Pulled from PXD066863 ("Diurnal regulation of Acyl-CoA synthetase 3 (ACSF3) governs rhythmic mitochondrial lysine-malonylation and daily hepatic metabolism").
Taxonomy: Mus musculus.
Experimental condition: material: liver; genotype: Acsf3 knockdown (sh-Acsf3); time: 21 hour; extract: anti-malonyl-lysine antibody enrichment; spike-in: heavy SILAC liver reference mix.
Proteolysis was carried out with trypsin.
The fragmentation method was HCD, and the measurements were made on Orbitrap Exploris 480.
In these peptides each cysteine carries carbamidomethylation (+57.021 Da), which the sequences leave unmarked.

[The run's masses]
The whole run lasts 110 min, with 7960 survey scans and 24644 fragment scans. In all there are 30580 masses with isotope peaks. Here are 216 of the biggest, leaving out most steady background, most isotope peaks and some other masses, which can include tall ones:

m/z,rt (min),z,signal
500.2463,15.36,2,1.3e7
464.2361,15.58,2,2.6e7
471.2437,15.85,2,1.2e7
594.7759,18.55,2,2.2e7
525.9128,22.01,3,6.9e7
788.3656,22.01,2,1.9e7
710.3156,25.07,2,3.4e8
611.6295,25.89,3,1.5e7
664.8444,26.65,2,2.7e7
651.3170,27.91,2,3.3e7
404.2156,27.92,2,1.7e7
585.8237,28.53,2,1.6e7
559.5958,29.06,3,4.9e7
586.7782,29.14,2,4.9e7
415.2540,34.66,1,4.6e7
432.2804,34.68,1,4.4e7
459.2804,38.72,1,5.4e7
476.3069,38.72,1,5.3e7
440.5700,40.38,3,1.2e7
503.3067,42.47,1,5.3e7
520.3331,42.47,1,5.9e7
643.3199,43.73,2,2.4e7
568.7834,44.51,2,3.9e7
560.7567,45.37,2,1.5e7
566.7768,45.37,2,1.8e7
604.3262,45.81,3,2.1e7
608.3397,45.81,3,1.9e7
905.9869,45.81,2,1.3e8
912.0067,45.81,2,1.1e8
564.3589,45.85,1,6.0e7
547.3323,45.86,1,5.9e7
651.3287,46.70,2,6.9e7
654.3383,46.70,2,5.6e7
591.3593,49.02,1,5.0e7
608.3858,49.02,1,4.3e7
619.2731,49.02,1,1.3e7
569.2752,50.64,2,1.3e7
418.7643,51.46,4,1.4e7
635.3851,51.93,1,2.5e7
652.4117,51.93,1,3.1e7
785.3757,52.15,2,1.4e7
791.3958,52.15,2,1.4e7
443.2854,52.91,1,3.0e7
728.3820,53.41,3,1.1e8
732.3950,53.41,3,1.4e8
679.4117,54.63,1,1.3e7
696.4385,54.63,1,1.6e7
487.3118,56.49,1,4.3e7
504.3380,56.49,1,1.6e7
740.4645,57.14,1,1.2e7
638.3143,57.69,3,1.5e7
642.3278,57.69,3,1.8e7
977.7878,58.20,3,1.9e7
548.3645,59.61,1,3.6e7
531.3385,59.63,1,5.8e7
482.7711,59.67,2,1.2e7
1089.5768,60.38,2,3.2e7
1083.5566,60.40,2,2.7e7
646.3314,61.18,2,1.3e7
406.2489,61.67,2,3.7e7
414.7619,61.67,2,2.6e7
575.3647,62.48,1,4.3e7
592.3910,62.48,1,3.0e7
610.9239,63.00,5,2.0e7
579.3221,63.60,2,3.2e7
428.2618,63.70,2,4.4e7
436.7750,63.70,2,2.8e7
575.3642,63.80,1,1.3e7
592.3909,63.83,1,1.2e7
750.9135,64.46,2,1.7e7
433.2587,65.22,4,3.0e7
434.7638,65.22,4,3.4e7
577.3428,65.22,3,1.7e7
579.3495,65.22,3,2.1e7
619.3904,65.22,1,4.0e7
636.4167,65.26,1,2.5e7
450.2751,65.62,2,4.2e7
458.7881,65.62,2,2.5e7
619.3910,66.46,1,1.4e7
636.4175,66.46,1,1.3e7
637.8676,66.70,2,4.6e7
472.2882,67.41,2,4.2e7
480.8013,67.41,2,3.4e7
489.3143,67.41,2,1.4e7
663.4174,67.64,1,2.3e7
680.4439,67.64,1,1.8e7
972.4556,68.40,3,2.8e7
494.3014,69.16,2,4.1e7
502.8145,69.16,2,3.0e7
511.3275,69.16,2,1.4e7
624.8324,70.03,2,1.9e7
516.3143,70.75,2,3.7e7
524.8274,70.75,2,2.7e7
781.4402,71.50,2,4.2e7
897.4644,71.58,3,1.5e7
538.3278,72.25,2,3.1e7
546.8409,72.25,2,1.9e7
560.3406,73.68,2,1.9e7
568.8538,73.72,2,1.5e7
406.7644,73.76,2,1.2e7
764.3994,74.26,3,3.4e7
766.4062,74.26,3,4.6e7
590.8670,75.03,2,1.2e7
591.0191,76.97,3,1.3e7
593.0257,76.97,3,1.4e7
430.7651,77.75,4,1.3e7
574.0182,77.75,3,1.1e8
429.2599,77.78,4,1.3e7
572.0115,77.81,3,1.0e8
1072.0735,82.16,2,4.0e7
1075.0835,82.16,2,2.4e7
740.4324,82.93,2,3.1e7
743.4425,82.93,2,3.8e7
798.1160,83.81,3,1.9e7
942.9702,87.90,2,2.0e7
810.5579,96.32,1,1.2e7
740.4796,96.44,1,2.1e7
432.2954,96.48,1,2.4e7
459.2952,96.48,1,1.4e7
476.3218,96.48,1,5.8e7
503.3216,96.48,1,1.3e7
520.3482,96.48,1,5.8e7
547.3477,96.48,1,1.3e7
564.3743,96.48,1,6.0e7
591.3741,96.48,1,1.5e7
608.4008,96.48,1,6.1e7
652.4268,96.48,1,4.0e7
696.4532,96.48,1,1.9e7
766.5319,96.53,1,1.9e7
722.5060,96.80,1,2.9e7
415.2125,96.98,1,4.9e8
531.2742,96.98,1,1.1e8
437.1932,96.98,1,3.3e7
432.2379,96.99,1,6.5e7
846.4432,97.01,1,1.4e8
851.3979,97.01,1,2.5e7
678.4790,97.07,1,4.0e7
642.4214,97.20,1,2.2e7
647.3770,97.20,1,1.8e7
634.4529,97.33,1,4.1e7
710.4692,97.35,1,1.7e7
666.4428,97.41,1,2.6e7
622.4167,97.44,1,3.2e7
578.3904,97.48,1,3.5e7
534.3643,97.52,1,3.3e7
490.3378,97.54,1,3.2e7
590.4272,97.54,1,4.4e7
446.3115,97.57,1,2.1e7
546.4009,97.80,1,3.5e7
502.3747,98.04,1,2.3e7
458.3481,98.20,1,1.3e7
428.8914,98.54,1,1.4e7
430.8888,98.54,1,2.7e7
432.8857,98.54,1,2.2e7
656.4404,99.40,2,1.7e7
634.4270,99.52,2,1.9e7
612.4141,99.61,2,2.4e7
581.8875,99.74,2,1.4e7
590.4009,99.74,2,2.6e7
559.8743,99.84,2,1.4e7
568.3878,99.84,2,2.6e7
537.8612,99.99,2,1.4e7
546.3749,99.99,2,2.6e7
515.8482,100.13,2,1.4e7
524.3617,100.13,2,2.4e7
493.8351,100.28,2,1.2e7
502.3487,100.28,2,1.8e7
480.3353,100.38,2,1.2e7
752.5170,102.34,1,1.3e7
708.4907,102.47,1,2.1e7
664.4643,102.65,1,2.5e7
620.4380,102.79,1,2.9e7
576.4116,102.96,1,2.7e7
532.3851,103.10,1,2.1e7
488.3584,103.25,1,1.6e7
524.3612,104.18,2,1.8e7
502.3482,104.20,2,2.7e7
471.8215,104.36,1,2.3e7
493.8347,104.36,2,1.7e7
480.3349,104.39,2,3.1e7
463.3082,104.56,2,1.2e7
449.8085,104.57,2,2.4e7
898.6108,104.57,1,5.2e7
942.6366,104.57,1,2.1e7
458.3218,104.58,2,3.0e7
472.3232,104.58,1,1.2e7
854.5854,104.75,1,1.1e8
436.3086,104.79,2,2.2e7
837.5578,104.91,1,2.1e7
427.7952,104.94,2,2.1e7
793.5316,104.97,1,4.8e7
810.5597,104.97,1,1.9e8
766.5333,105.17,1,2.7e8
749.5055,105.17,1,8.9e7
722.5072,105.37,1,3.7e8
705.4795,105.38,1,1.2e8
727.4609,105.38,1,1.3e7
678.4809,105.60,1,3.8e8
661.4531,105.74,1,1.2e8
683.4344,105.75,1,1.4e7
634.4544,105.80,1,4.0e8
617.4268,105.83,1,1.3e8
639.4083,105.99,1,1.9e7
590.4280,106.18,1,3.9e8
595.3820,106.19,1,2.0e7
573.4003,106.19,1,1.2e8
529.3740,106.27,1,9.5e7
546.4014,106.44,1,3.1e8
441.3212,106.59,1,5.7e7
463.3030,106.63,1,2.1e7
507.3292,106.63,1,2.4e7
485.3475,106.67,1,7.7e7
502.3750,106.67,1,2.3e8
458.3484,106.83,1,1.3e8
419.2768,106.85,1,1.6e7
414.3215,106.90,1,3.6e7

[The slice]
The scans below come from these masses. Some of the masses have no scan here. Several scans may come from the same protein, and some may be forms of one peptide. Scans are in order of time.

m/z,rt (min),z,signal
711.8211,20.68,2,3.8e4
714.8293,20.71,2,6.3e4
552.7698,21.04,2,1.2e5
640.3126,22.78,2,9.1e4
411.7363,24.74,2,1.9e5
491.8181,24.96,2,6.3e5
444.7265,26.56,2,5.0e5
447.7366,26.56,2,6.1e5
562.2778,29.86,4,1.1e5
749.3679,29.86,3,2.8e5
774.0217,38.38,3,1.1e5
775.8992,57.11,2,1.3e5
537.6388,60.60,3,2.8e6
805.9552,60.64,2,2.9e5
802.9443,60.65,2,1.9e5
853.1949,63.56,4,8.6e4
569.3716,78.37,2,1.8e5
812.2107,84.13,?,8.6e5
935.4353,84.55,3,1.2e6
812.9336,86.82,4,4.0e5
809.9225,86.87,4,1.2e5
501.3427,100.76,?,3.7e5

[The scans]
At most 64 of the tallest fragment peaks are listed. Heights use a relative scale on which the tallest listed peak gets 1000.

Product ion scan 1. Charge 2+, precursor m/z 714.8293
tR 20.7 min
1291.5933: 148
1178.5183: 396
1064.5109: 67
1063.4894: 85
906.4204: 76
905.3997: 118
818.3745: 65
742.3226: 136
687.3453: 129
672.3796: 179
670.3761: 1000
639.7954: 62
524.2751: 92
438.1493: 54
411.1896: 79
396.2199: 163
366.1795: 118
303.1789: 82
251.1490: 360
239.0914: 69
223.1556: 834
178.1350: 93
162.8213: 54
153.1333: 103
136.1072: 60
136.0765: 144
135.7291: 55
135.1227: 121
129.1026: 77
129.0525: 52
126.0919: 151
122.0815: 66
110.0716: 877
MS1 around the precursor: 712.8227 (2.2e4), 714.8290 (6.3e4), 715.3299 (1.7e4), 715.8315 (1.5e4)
Labelled peaks: H immonium 110.0716 | a2 223.1556 | y10 1178.5183 | b2 251.1490 | y3 396.2199 | y11 1291.5933 | Y immonium 136.0765 | b7 742.3226 | y5 687.3453 | y1-18 135.1227 | b8 905.3997 | b3 366.1795 | y1 153.1333 | y4 524.2751 | y9 1063.4894 | y6 818.3745 | y1-17 136.1072
Hits:
1. HIDSASMYQNEK[+6.0201] (99%)

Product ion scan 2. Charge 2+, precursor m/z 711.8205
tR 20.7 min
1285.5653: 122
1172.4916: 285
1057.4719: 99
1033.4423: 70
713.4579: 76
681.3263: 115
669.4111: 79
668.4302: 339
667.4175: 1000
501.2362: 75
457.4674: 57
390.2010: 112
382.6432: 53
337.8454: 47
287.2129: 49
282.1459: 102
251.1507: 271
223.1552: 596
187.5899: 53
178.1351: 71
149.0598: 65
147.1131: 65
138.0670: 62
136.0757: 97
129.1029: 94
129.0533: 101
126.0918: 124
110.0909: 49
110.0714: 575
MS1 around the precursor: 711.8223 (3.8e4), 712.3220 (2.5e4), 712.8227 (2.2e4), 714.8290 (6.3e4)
Relative to scan 1, this peptide measures about 6.02 Da lighter. The peaks in common include that scan's b2. Shifted by that mass: that scan's y1 to 147.1131, y3 to 390.2010, y5 to 681.3263, y9 to 1057.4719, y10 to 1172.4916.
Labelled peaks: a2 223.1552 | H immonium 110.0714 | y10 1172.4916 | b2 251.1507 | y11 1285.5653 | y5 681.3263 | y3 390.2010 | y9 1057.4719 | Y immonium 136.0757 | y1-18 129.1029 | y4-17 501.2362 | b9 1033.4423 | y1 147.1131
Hits:
1. HIDSASMYQNEK (99%)

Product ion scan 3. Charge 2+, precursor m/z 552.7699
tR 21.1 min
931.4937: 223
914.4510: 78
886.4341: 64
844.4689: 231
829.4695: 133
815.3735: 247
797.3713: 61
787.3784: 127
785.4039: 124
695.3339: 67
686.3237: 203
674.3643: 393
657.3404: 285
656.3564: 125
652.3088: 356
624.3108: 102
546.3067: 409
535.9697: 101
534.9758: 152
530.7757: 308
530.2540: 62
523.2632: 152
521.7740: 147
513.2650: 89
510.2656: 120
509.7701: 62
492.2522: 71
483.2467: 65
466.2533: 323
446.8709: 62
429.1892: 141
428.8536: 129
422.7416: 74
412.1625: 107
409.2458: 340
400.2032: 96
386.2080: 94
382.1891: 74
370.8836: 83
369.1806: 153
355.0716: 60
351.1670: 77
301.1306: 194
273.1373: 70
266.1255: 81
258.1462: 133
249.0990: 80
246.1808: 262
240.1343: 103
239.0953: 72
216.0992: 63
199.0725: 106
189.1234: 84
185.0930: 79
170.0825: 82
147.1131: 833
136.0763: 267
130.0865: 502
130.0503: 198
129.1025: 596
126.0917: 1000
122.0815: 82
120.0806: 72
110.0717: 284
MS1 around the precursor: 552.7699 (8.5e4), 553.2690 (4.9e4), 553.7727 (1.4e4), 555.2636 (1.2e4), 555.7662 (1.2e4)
Labelled peaks: y1 147.1131 | y1-18 129.1025 | y1-17 130.0865 | y4 546.3067 | y5 674.3643 | y3 409.2458 | y5-17 657.3404 | H immonium 110.0717 | Y immonium 136.0763 | y2 246.1808 | b1 130.0503 | int(QHY) 429.1892 | b2-18 199.0725
Hits:
1. [+42.0106]-SSK[+86.0004]QHYVK (95%)

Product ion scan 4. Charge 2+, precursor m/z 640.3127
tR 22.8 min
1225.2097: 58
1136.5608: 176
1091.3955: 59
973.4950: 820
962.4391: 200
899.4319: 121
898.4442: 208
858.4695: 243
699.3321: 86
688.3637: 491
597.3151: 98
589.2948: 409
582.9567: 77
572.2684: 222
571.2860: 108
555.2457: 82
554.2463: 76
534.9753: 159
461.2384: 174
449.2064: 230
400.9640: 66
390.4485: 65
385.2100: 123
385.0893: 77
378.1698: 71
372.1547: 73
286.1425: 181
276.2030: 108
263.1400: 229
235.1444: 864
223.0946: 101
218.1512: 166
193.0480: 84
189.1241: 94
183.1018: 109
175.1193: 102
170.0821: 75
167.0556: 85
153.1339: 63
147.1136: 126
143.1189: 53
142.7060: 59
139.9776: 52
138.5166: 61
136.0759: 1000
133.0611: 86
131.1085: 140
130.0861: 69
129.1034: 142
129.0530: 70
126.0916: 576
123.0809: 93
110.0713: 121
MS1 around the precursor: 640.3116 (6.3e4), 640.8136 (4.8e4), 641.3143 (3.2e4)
Labelled peaks: Y immonium 136.0759 | a2 235.1444 | y6 688.3637 | y5 589.2948 | b2 263.1400 | y5-17 572.2684 | y4 461.2384 | y2 218.1512 | y1-18 129.1034 | y1 147.1136 | y5-18 571.2860 | int(QNE) 372.1547 | b3 378.1698 | y1-17 130.0861
Hits:
1. VYDK[+86.0004]VQNEAK (99%)

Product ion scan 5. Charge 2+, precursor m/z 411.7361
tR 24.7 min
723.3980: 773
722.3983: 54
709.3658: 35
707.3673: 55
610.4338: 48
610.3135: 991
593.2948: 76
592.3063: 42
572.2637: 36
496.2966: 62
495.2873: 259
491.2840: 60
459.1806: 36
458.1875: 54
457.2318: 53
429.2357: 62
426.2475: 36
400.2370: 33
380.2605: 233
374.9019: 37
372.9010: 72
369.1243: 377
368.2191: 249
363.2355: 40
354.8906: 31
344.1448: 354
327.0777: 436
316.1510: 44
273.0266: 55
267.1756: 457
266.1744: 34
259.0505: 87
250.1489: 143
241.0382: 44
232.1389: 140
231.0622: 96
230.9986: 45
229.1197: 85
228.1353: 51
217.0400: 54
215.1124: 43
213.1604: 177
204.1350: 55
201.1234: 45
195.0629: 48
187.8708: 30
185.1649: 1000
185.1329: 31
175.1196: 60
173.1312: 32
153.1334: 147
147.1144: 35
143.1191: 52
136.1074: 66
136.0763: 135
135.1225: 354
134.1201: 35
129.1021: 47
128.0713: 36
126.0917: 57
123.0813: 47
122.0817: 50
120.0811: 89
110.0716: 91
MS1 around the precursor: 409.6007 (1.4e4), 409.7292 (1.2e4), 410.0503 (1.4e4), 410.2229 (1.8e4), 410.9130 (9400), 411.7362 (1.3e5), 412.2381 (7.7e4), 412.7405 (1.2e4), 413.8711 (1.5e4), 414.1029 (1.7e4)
Labelled peaks: a2 185.1649 | y5 610.3135 | y6 723.3980 | y2 267.1756 | int(LDD) 344.1448 | y1-18 135.1225 | y4 495.2873 | y3 380.2605 | b2 213.1604 | y1 153.1334 | y2-17 250.1489 | int(DD) 231.0622 | int(LD) 229.1197 | y1-17 136.1074 | int(DDLN) 458.1875 | int(LDDL) 457.2318 | int(LN) 228.1353 | int(LD-28) 201.1234 | y5-18 592.3063 | y3-17 363.2355
Hits:
1. VLDDLNK[+6.0201] (99%)

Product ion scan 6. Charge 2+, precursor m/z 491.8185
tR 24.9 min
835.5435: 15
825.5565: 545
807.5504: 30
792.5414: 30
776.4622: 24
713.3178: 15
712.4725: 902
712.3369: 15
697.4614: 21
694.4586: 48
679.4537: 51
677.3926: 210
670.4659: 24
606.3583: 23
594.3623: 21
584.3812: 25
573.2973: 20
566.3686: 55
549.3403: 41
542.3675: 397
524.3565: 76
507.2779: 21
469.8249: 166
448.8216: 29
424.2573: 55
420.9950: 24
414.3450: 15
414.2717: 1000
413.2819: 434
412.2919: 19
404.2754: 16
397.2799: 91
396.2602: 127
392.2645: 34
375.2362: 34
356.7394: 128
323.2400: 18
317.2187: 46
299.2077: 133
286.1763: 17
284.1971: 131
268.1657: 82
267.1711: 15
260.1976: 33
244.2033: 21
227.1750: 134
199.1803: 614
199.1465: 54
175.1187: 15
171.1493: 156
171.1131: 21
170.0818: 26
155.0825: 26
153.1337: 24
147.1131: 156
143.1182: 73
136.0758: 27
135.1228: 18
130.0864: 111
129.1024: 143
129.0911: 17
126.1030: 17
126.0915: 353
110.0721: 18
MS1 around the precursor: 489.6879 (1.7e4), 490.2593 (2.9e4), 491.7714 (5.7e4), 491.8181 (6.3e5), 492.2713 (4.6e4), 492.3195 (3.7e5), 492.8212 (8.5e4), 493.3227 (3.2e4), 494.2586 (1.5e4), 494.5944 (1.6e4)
Labelled peaks: y4 414.2717 | a2 199.1803 | y5 542.3675 | y1 147.1131 | y1-18 129.1024 | b2 227.1750 | y3-18 299.2077 | y4-18 396.2602 | y1-17 130.0864 | int(PGL) 268.1657 | int(GL-28) 143.1182 | y3 317.2187 | y2 260.1976 | int(PG) 155.0825 | int(GL) 171.1131
Hits:
1. ILK[+86.0004]KPGLK (90%)

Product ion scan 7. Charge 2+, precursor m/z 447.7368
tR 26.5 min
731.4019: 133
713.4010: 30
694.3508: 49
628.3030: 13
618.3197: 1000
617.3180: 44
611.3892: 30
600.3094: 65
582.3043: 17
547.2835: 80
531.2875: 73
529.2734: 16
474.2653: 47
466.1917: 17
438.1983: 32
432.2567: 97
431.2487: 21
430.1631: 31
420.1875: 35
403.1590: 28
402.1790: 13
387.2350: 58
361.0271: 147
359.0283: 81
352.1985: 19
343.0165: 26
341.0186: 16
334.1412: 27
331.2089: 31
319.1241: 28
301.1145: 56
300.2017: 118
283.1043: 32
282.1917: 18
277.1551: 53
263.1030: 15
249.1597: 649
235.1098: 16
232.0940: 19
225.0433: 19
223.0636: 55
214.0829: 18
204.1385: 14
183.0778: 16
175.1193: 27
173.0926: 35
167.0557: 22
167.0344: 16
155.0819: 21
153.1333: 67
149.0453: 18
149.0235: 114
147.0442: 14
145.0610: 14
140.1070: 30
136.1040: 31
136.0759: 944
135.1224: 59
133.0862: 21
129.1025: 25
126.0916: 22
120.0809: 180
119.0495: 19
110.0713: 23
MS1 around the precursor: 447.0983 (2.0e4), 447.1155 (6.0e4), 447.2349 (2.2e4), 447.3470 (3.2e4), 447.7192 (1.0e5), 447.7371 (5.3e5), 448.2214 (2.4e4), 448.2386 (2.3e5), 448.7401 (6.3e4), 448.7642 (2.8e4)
Labelled peaks: y6 618.3197 | Y immonium 136.0759 | a2 249.1597 | F immonium 120.0809 | y7 731.4019 | y2 300.2017 | y5 531.2875 | y1 153.1333 | y6-18 600.3094 | y1-18 135.1224 | y3 387.2350 | b2 277.1551 | y4 474.2653 | y1-17 136.1040 | int(SGSS) 319.1241 | int(SGS) 232.0940 | int(SGS-18) 214.0829 | y2-18 282.1917 | int(SF) 235.1098 | int(SG) 145.0610
Hits:
1. YISGSSFK[+6.0201] (99%)

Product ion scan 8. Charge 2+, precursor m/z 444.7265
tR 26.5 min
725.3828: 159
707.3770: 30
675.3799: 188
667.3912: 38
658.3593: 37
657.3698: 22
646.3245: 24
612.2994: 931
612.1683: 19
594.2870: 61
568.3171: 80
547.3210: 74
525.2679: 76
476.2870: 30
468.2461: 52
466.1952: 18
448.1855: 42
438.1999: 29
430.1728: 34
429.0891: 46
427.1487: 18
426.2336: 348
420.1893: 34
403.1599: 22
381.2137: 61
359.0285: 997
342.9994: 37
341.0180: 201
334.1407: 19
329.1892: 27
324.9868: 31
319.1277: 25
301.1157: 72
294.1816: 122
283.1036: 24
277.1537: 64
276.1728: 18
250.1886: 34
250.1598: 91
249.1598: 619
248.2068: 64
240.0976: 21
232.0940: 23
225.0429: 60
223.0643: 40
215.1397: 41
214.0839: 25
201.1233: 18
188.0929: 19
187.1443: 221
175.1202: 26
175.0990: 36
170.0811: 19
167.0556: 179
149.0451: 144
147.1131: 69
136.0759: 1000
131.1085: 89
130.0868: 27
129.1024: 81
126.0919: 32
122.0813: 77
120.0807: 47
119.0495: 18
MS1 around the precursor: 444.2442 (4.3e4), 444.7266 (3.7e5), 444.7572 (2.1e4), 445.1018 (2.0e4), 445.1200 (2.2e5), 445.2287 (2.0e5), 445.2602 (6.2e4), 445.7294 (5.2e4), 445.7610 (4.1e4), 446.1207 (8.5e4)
Relative to scan 7, this peptide measures about 6.02 Da lighter. The peaks in common include scan 7's b2. Moved by the same mass: that scan's y1 to 147.1131, y2 to 294.1816, y3 to 381.2137, y4 to 468.2461, y5 to 525.2679.
Labelled peaks: Y immonium 136.0759 | y6 612.2994 | a2 249.1598 | y7 725.3828 | y2 294.1816 | y1-18 129.1024 | y5 525.2679 | y1 147.1131 | b2 277.1537 | y3 381.2137 | y6-18 594.2870 | y4 468.2461 | F immonium 120.0807 | y7-18 707.3770 | y1-17 130.0868 | int(SGS-18) 214.0839 | int(SGSS) 319.1277 | int(SGS) 232.0940 | int(IS) 201.1233 | y2-18 276.1728
Hits:
1. YISGSSFK (99%)

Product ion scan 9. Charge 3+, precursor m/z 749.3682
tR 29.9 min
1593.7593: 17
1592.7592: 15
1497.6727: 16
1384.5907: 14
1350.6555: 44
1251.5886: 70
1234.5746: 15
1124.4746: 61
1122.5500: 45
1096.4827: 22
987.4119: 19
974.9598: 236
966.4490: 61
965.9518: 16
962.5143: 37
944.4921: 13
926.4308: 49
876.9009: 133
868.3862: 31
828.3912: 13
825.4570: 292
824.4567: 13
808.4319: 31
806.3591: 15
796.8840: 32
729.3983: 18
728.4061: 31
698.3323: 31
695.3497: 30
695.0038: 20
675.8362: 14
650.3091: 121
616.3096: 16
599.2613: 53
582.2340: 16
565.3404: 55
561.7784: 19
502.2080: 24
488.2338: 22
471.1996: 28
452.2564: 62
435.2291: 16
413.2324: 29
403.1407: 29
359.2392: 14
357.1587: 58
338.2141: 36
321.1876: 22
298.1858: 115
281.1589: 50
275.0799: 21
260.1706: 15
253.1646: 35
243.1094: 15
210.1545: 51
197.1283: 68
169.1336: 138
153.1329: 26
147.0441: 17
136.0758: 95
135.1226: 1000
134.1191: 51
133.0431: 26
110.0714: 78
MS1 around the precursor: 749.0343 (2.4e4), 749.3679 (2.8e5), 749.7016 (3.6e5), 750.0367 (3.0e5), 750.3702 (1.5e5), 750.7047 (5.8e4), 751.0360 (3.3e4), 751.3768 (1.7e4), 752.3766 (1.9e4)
Labelled peaks: y1-18 135.1226 | y7 825.4570 | y16^2 974.9598 | int(PV-28) 169.1336 | y14^2 876.9009 | y16^3 650.3091 | b2 298.1858 | Y immonium 136.0758 | H immonium 110.0714 | y10 1251.5886 | int(PV) 197.1283 | y4 452.2564 | y16-17^2 966.4490 | int(PVC) 357.1587 | y5 565.3404 | int(PVCNQ) 599.2613 | y2 210.1545 | b2-17 281.1589 | y15^2 926.4308 | y9 1122.5500 | y11 1350.6555 | y8 962.5143 | y3 338.2141 | y13^2 796.8840 | y7-17 808.4319 | int(PVCNQV) 698.3323 | y6 728.4061 | y14-17^2 868.3862 | y7^2 413.2324 | int(CNQ) 403.1407 | int(PVCN) 471.1996 | y1 153.1329 | C(cam) immonium 133.0431 | int(VCNQ) 502.2080 | y3-17 321.1876 | int(CN) 275.0799 | y9^2 561.7784 | y13 isotope 1593.7593 | y16-18^2 965.9518 | int(PYLNQ) 616.3096 | y4-17 435.2291 | int(NQ) 243.1094 | y13 1592.7592 | y11^2 675.8362
Hits:
1. YK[+6.0201]PVCNQVECHPYLNQGK[+6.0201] (99%)

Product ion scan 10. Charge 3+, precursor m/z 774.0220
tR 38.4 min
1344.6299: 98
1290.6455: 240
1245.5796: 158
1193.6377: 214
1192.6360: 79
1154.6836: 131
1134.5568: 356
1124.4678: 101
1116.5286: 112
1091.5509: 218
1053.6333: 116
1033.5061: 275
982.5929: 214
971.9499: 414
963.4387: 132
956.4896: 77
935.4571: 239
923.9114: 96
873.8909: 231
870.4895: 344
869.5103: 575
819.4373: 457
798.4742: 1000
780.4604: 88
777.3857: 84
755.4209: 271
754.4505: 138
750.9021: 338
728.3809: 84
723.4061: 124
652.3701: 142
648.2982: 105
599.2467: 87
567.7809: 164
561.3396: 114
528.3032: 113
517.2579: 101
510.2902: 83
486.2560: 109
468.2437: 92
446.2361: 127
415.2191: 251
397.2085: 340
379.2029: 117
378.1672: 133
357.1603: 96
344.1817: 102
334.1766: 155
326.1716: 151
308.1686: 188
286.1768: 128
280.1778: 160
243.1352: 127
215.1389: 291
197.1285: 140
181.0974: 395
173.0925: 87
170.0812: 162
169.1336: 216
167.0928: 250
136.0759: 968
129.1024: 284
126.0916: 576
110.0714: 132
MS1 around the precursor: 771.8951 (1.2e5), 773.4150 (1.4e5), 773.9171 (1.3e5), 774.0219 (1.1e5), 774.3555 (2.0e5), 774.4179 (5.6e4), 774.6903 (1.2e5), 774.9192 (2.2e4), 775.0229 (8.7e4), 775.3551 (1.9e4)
Labelled peaks: Y immonium 136.0759 | y7 819.4373 | y16^2 971.9499 | y1-18 129.1024 | y14^2 873.8909 | y10 1245.5796 | b2 378.1672 | y16-17^2 963.4387 | H immonium 110.0714 | y4 446.2361 | y9 1116.5286 | y16^3 648.2982 | y11 1344.6299 | int(PVC) 357.1603 | y8 956.4896
Hits:
1. YK[+86.0004]PVCNQVECHPYLNQGK (90%)

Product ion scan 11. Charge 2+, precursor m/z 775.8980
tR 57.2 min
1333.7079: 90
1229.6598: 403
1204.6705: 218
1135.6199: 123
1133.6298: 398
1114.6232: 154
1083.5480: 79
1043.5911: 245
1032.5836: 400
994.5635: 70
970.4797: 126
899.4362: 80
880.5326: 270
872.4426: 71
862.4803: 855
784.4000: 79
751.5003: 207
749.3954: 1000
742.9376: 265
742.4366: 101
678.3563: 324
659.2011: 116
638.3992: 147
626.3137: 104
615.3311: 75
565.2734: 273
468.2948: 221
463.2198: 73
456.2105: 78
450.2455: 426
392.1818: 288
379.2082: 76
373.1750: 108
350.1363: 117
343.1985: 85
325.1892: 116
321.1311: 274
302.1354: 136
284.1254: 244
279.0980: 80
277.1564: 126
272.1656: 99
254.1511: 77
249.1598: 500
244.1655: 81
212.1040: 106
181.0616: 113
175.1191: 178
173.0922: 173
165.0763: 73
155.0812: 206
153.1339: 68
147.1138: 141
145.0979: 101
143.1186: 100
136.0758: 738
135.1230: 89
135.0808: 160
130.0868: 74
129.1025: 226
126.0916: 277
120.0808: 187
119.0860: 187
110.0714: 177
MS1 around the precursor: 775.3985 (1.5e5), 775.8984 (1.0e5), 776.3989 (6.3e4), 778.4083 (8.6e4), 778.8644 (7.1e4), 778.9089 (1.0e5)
Labelled peaks: y7 749.3954 | y8 862.4803 | y4 450.2455 | y6 678.3563 | y5 565.2734 | b3-18 284.1254 | b2-18 155.0812 | F immonium 120.0808 | y1 175.1191 | b2 173.0922 | b3 302.1354 | b4 373.1750 | a2 145.0979 | b5-18 456.2105 | y3 379.2082 | b8 872.4426
Hits:
1. ATEATK[+86.0004]IAIDAGFR at M+1 (90%)

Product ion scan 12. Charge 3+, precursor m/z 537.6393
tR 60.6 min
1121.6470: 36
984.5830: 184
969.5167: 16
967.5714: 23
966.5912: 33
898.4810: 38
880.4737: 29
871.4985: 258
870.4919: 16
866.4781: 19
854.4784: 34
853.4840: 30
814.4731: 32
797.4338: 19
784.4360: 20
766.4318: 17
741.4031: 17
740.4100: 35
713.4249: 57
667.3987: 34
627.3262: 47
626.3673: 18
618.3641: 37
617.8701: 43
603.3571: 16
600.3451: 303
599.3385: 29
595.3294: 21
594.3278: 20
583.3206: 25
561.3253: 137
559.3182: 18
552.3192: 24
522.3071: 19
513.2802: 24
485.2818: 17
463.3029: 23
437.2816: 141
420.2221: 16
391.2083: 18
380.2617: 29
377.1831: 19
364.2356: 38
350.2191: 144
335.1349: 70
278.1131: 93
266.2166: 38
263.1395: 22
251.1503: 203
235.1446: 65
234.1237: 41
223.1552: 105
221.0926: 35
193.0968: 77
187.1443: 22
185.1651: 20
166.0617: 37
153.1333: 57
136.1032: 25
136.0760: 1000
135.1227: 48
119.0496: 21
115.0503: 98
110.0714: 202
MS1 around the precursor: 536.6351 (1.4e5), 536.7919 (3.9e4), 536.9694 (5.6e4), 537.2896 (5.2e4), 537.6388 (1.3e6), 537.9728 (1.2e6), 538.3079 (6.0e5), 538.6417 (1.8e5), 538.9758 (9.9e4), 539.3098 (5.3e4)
Labelled peaks: Y immonium 136.0760 | y5 600.3451 | y8 871.4985 | int(LH) 251.1503 | H immonium 110.0714 | y9 984.5830 | int(VLH) 350.2191 | y4 437.2816 | y10^2 561.3253 | int(LH-28) 223.1552 | b2 115.0503 | b3 278.1131 | int(GY-28) 193.0968 | int(YGN) 335.1349 | int(YV-28) 235.1446 | y1 153.1333 | y6 713.4249 | y1-18 135.1227 | b6 627.3262 | y11^2 617.8701 | y2 266.2166 | b9 898.4810 | int(LHI) 364.2356 | y10 1121.6470 | b7 740.4100 | int(GY) 221.0926 | y12^2 667.3987 | y8-17 854.4784 | y7 814.4731 | y8-18 853.4840 | y3 380.2617 | b9-18 880.4737 | y5-17 583.3206 | int(YVLH) 513.2802 | y10-18^2 552.3192 | int(VLHI) 463.3029 | int(YV) 263.1395 | b4 377.1831 | b8 797.4338
Hits:
1. GGYVLHIGTIYGNLK[+6.0201] (99%)

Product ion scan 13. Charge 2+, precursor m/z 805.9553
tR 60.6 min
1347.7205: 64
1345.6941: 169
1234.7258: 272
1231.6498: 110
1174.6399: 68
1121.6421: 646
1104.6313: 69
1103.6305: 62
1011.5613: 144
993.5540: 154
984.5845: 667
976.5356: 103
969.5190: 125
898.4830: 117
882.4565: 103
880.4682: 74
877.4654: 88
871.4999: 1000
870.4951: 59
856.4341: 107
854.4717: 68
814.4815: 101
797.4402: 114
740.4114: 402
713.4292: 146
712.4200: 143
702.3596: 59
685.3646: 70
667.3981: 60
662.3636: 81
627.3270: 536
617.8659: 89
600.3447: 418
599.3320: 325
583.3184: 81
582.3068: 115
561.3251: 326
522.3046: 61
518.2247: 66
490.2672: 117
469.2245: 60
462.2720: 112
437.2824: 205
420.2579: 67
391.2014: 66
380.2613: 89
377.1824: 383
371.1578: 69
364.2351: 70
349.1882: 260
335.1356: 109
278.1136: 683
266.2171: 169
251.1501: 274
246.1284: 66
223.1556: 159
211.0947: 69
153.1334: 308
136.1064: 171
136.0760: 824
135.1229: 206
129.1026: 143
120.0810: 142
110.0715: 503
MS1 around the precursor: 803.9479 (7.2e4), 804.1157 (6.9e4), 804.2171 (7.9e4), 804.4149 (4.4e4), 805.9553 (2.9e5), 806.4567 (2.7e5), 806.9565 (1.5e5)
Same neutral mass as scan 12, at another charge and at about the same time. Shared peaks include scan 12's y6, y7, y8, y9, y10, y10^2, y11^2 and y12^2.
Labelled peaks: y8 871.4999 | Y immonium 136.0760 | b3 278.1136 | y9 984.5845 | y10 1121.6421 | b6 627.3270 | H immonium 110.0715 | y5 600.3447 | b7 740.4114 | b4 377.1824 | y10^2 561.3251 | a6 599.3320 | y1 153.1334 | int(LH) 251.1501 | y11 1234.7258 | a4 349.1882 | y1-18 135.1229 | y4 437.2824 | y1-17 136.1064 | b13 1345.6941 | y2 266.2171 | int(LH-28) 223.1556 | b10-18 993.5540 | y6 713.4292 | b10 1011.5613 | a7 712.4200 | b9 898.4830 | b5 490.2672 | b8 797.4402 | a5 462.2720 | b12 1231.6498 | int(YGN) 335.1356 | y7 814.4815 | y3 380.2613 | y11^2 617.8659 | y5-17 583.3184 | b9-18 880.4682 | int(LHI) 364.2351 | y10-18 isotope 1104.6313 | y8-17 854.4717 | y4-17 420.2579 | y10-18 1103.6305 | y12^2 667.3981
Hits:
1. GGYVLHIGTIYGNLK[+6.0201] (99%)

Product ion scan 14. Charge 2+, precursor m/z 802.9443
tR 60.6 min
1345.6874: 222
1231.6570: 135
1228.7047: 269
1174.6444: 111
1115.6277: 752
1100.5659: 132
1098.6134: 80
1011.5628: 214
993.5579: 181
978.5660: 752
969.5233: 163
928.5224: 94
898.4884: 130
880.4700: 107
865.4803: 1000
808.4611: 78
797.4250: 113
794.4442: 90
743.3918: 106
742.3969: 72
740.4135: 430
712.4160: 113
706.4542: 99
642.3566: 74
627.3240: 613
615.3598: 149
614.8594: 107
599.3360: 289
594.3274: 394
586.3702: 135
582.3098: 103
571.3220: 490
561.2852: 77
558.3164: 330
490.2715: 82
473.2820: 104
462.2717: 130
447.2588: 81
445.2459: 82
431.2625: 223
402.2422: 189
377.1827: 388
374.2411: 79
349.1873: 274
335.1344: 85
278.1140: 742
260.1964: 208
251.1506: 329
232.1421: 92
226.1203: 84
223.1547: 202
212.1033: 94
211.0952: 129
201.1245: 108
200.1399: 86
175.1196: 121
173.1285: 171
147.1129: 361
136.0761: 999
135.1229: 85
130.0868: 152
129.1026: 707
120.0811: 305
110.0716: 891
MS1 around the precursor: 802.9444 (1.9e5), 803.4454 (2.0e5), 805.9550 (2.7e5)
Against scan 13, this peptide measures about 6.02 Da lighter. Shared peaks include that scan's b5, b6, b7, b8, b9, b10, b12 and b13. Moved by the same mass: scan 13's y1 to 147.1129, y2 to 260.1964, y3 to 374.2411, y4 to 431.2625, y5 to 594.3274.
Labelled peaks: y8 865.4803 | Y immonium 136.0761 | H immonium 110.0716 | y9 978.5660 | y10 1115.6277 | b3 278.1140 | y1-18 129.1026 | b6 627.3240 | b7 740.4135 | y5 594.3274 | b4 377.1827 | y1 147.1129 | y10^2 558.3164 | int(LH) 251.1506 | a6 599.3360 | a4 349.1873 | y11 1228.7047 | y4 431.2625 | b13 1345.6874 | b10 1011.5628 | y2 260.1964 | int(LH-28) 223.1547 | b10-18 993.5579 | y1-17 130.0868 | y11^2 isotope 615.3598 | b12 1231.6570 | b9 898.4884 | a5 462.2717 | b8 797.4250 | a7 712.4160 | b11 1174.6444 | y11^2 614.8594 | b9-18 880.4700 | prec-17^2 794.4442 | int(YGN) 335.1344 | b5 490.2715 | y10-17 1098.6134 | y3 374.2411 | y7 808.4611
Hits:
1. GGYVLHIGTIYGNLK (99%)

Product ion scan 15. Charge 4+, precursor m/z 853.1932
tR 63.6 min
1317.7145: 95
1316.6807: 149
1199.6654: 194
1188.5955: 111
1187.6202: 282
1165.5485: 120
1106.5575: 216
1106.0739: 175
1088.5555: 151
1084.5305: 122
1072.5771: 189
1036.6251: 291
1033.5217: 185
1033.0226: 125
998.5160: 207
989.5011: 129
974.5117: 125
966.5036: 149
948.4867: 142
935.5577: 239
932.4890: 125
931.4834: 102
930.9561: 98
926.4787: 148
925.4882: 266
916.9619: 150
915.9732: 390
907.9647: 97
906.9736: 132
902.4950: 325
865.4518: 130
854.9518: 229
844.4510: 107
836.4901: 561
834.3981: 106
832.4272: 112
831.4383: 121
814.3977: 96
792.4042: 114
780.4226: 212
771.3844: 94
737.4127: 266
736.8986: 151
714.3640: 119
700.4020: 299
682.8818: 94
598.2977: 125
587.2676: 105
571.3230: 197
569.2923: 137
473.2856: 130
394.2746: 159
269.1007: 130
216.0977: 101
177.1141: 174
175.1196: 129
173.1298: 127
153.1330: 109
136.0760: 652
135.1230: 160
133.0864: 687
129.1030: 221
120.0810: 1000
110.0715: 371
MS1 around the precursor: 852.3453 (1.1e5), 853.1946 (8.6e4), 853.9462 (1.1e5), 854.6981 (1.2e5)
Labelled peaks: none
Hits: no reliable match

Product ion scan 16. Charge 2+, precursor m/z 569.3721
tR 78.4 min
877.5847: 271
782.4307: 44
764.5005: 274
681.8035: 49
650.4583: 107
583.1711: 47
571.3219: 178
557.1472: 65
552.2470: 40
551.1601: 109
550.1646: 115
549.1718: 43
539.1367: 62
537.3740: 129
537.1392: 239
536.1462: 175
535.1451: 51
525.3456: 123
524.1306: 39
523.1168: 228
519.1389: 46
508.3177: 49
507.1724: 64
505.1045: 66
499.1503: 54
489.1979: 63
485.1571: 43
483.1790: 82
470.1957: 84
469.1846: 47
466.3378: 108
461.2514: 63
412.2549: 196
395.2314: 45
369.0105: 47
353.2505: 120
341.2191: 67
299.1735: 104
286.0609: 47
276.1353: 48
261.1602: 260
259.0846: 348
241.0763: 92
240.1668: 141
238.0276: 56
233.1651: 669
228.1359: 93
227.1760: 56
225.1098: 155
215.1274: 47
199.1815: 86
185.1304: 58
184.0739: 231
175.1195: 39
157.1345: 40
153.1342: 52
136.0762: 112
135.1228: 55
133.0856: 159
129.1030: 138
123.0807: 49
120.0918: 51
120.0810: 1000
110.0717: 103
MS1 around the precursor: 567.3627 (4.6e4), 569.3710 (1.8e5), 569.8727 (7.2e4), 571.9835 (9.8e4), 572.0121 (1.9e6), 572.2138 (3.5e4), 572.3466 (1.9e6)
Labelled peaks: F immonium 120.0810 | a2 233.1651 | y7 764.5005 | y8 877.5847 | b2 261.1602 | int(LNLA) 412.2549 | y2 240.1668 | y5 537.3740 | y3 353.2505 | y4 466.3378 | y6 650.4583 | int(NLA) 299.1735 | int(LLN) 341.2191 | y1-18 135.1228 | y1 153.1342
Hits:
1. FLLNLAIISK[+6.0201] (99%)

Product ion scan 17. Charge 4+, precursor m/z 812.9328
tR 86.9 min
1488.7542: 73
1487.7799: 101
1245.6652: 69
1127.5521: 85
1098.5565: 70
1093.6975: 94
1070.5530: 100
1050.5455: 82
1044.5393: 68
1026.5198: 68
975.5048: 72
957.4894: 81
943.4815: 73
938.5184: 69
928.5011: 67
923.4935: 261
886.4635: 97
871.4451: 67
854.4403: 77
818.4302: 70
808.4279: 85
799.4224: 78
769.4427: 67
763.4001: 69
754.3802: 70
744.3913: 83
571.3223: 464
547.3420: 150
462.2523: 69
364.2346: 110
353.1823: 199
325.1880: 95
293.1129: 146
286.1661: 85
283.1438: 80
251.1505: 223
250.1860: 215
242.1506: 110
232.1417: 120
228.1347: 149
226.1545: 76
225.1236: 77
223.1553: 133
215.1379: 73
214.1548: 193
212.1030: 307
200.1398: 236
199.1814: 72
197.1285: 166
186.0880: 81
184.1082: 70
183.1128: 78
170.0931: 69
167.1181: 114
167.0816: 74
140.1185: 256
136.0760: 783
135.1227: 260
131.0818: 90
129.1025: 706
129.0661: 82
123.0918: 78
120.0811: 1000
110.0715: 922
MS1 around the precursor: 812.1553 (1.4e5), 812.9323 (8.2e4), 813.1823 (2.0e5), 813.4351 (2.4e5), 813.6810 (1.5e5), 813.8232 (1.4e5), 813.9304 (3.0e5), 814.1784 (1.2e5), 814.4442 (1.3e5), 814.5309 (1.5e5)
Labelled peaks: F immonium 120.0811 | H immonium 110.0715 | Y immonium 136.0760 | y8 923.4935 | y1-18 135.1227 | int(IH) 251.1505 | y2 250.1860 | b3-17 353.1823 | a2 214.1548 | int(IH-28) 223.1553 | int(LIH) 364.2346 | b2 242.1506 | y13 1487.7799 | b9-18 1070.5530 | y15^2 886.4635 | b20^3 808.4279 | y13^2 744.3913 | b13-17^2 799.4224 | b2-17 225.1236 | y8^2 462.2523
Hits:
1. QLQLDYVDLYLIHFPMAMK[+6.0201]PGENYLPK[+6.0201] (60%)

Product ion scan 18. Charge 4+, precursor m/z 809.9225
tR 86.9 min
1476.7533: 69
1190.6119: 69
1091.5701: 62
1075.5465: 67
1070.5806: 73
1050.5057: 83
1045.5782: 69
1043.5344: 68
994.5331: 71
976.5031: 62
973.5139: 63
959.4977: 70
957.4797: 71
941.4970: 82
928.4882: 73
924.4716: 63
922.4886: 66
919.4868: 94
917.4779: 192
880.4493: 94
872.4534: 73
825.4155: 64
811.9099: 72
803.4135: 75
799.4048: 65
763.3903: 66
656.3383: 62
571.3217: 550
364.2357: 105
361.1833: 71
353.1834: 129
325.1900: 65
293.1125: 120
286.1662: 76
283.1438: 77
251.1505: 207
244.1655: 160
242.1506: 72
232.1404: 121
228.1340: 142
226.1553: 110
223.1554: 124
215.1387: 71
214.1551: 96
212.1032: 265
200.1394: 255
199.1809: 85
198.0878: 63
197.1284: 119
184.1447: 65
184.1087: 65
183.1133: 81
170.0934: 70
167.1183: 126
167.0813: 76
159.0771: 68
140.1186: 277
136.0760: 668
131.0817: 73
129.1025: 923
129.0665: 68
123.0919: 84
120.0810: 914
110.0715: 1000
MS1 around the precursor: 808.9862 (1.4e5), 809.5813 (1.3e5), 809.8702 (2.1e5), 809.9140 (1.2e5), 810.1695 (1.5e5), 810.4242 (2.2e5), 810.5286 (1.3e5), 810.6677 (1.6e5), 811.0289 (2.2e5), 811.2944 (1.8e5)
Labelled peaks: H immonium 110.0715 | y1-18 129.1025 | F immonium 120.0810 | Y immonium 136.0760 | y8 917.4779 | y2 244.1655 | b3-17 353.1834 | y2-18 226.1553 | int(LIH) 364.2357 | a2 214.1551 | y15^2 880.4493 | b14-18^2 872.4534 | b2 242.1506 | y14^2 811.9099 | b8-18 957.4797 | y9 1045.5782 | y6 763.3903 | b13-17^2 799.4048 | b21^3 825.4155
Hits:
1. QLQLDYVDLYLIHFPMAMKPGENYLPK (90%)

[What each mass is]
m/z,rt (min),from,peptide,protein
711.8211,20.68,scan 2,HIDSASMYQNEK,Akr1c6
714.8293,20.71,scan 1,HIDSASMYQNEK[+6.0201],Akr1c6
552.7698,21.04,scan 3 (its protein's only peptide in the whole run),[+42.0106]-SSK[+86.0004]QHYVK,Akr1c12 (rests on one peptide)
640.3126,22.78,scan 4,VYDK[+86.0004]VQNEAK,Acsl5
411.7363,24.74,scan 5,VLDDLNK[+6.0201],Akr1c6
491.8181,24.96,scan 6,ILK[+86.0004]KPGLK,Akr1c6
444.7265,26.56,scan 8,YISGSSFK,Akr1c6
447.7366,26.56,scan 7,YISGSSFK[+6.0201],Akr1c6
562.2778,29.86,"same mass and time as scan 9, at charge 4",YK[+6.0201]PVCNQVECHPYLNQGK[+6.0201],Akr1c6
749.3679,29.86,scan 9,YK[+6.0201]PVCNQVECHPYLNQGK[+6.0201],Akr1c6
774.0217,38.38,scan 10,YK[+86.0004]PVCNQVECHPYLNQGK,Akr1c6
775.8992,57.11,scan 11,ATEATK[+86.0004]IAIDAGFR at M+1,Akr1c6
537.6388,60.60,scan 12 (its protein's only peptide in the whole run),GGYVLHIGTIYGNLK[+6.0201],Aars1 (rests on one peptide)
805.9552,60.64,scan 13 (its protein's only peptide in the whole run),GGYVLHIGTIYGNLK[+6.0201],Aars1 (rests on one peptide)
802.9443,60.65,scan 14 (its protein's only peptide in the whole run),GGYVLHIGTIYGNLK,Aars1 (rests on one peptide)
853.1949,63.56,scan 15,unknown,-
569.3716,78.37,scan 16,FLLNLAIISK[+6.0201],Acsl5
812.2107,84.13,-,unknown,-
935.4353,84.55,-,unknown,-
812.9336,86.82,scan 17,QLQLDYVDLYLIHFPMAMK[+6.0201]PGENYLPK[+6.0201] (uncertain),"Akr1c6, if the peptide is right"
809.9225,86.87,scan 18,QLQLDYVDLYLIHFPMAMKPGENYLPK,Akr1c6
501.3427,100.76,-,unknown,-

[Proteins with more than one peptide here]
- Scans 1, 2, 5, 6, 7, 8, 9, 10, 11 and 18: 7 peptides of Estradiol 17 beta-dehydrogenase 5 (Akr1c6, P70694). These scans cover residues 34-59, 105-131, 176-201, 295-301 and 305-312 of its 323 residues. Scan 17 may belong here too.
- Scans 4 and 16: 2 peptides of Long-chain-fatty-acid--CoA ligase 5 (Acsl5, Q8JZR0). These scans cover residues 358-367 and 373-382 of its 683 residues.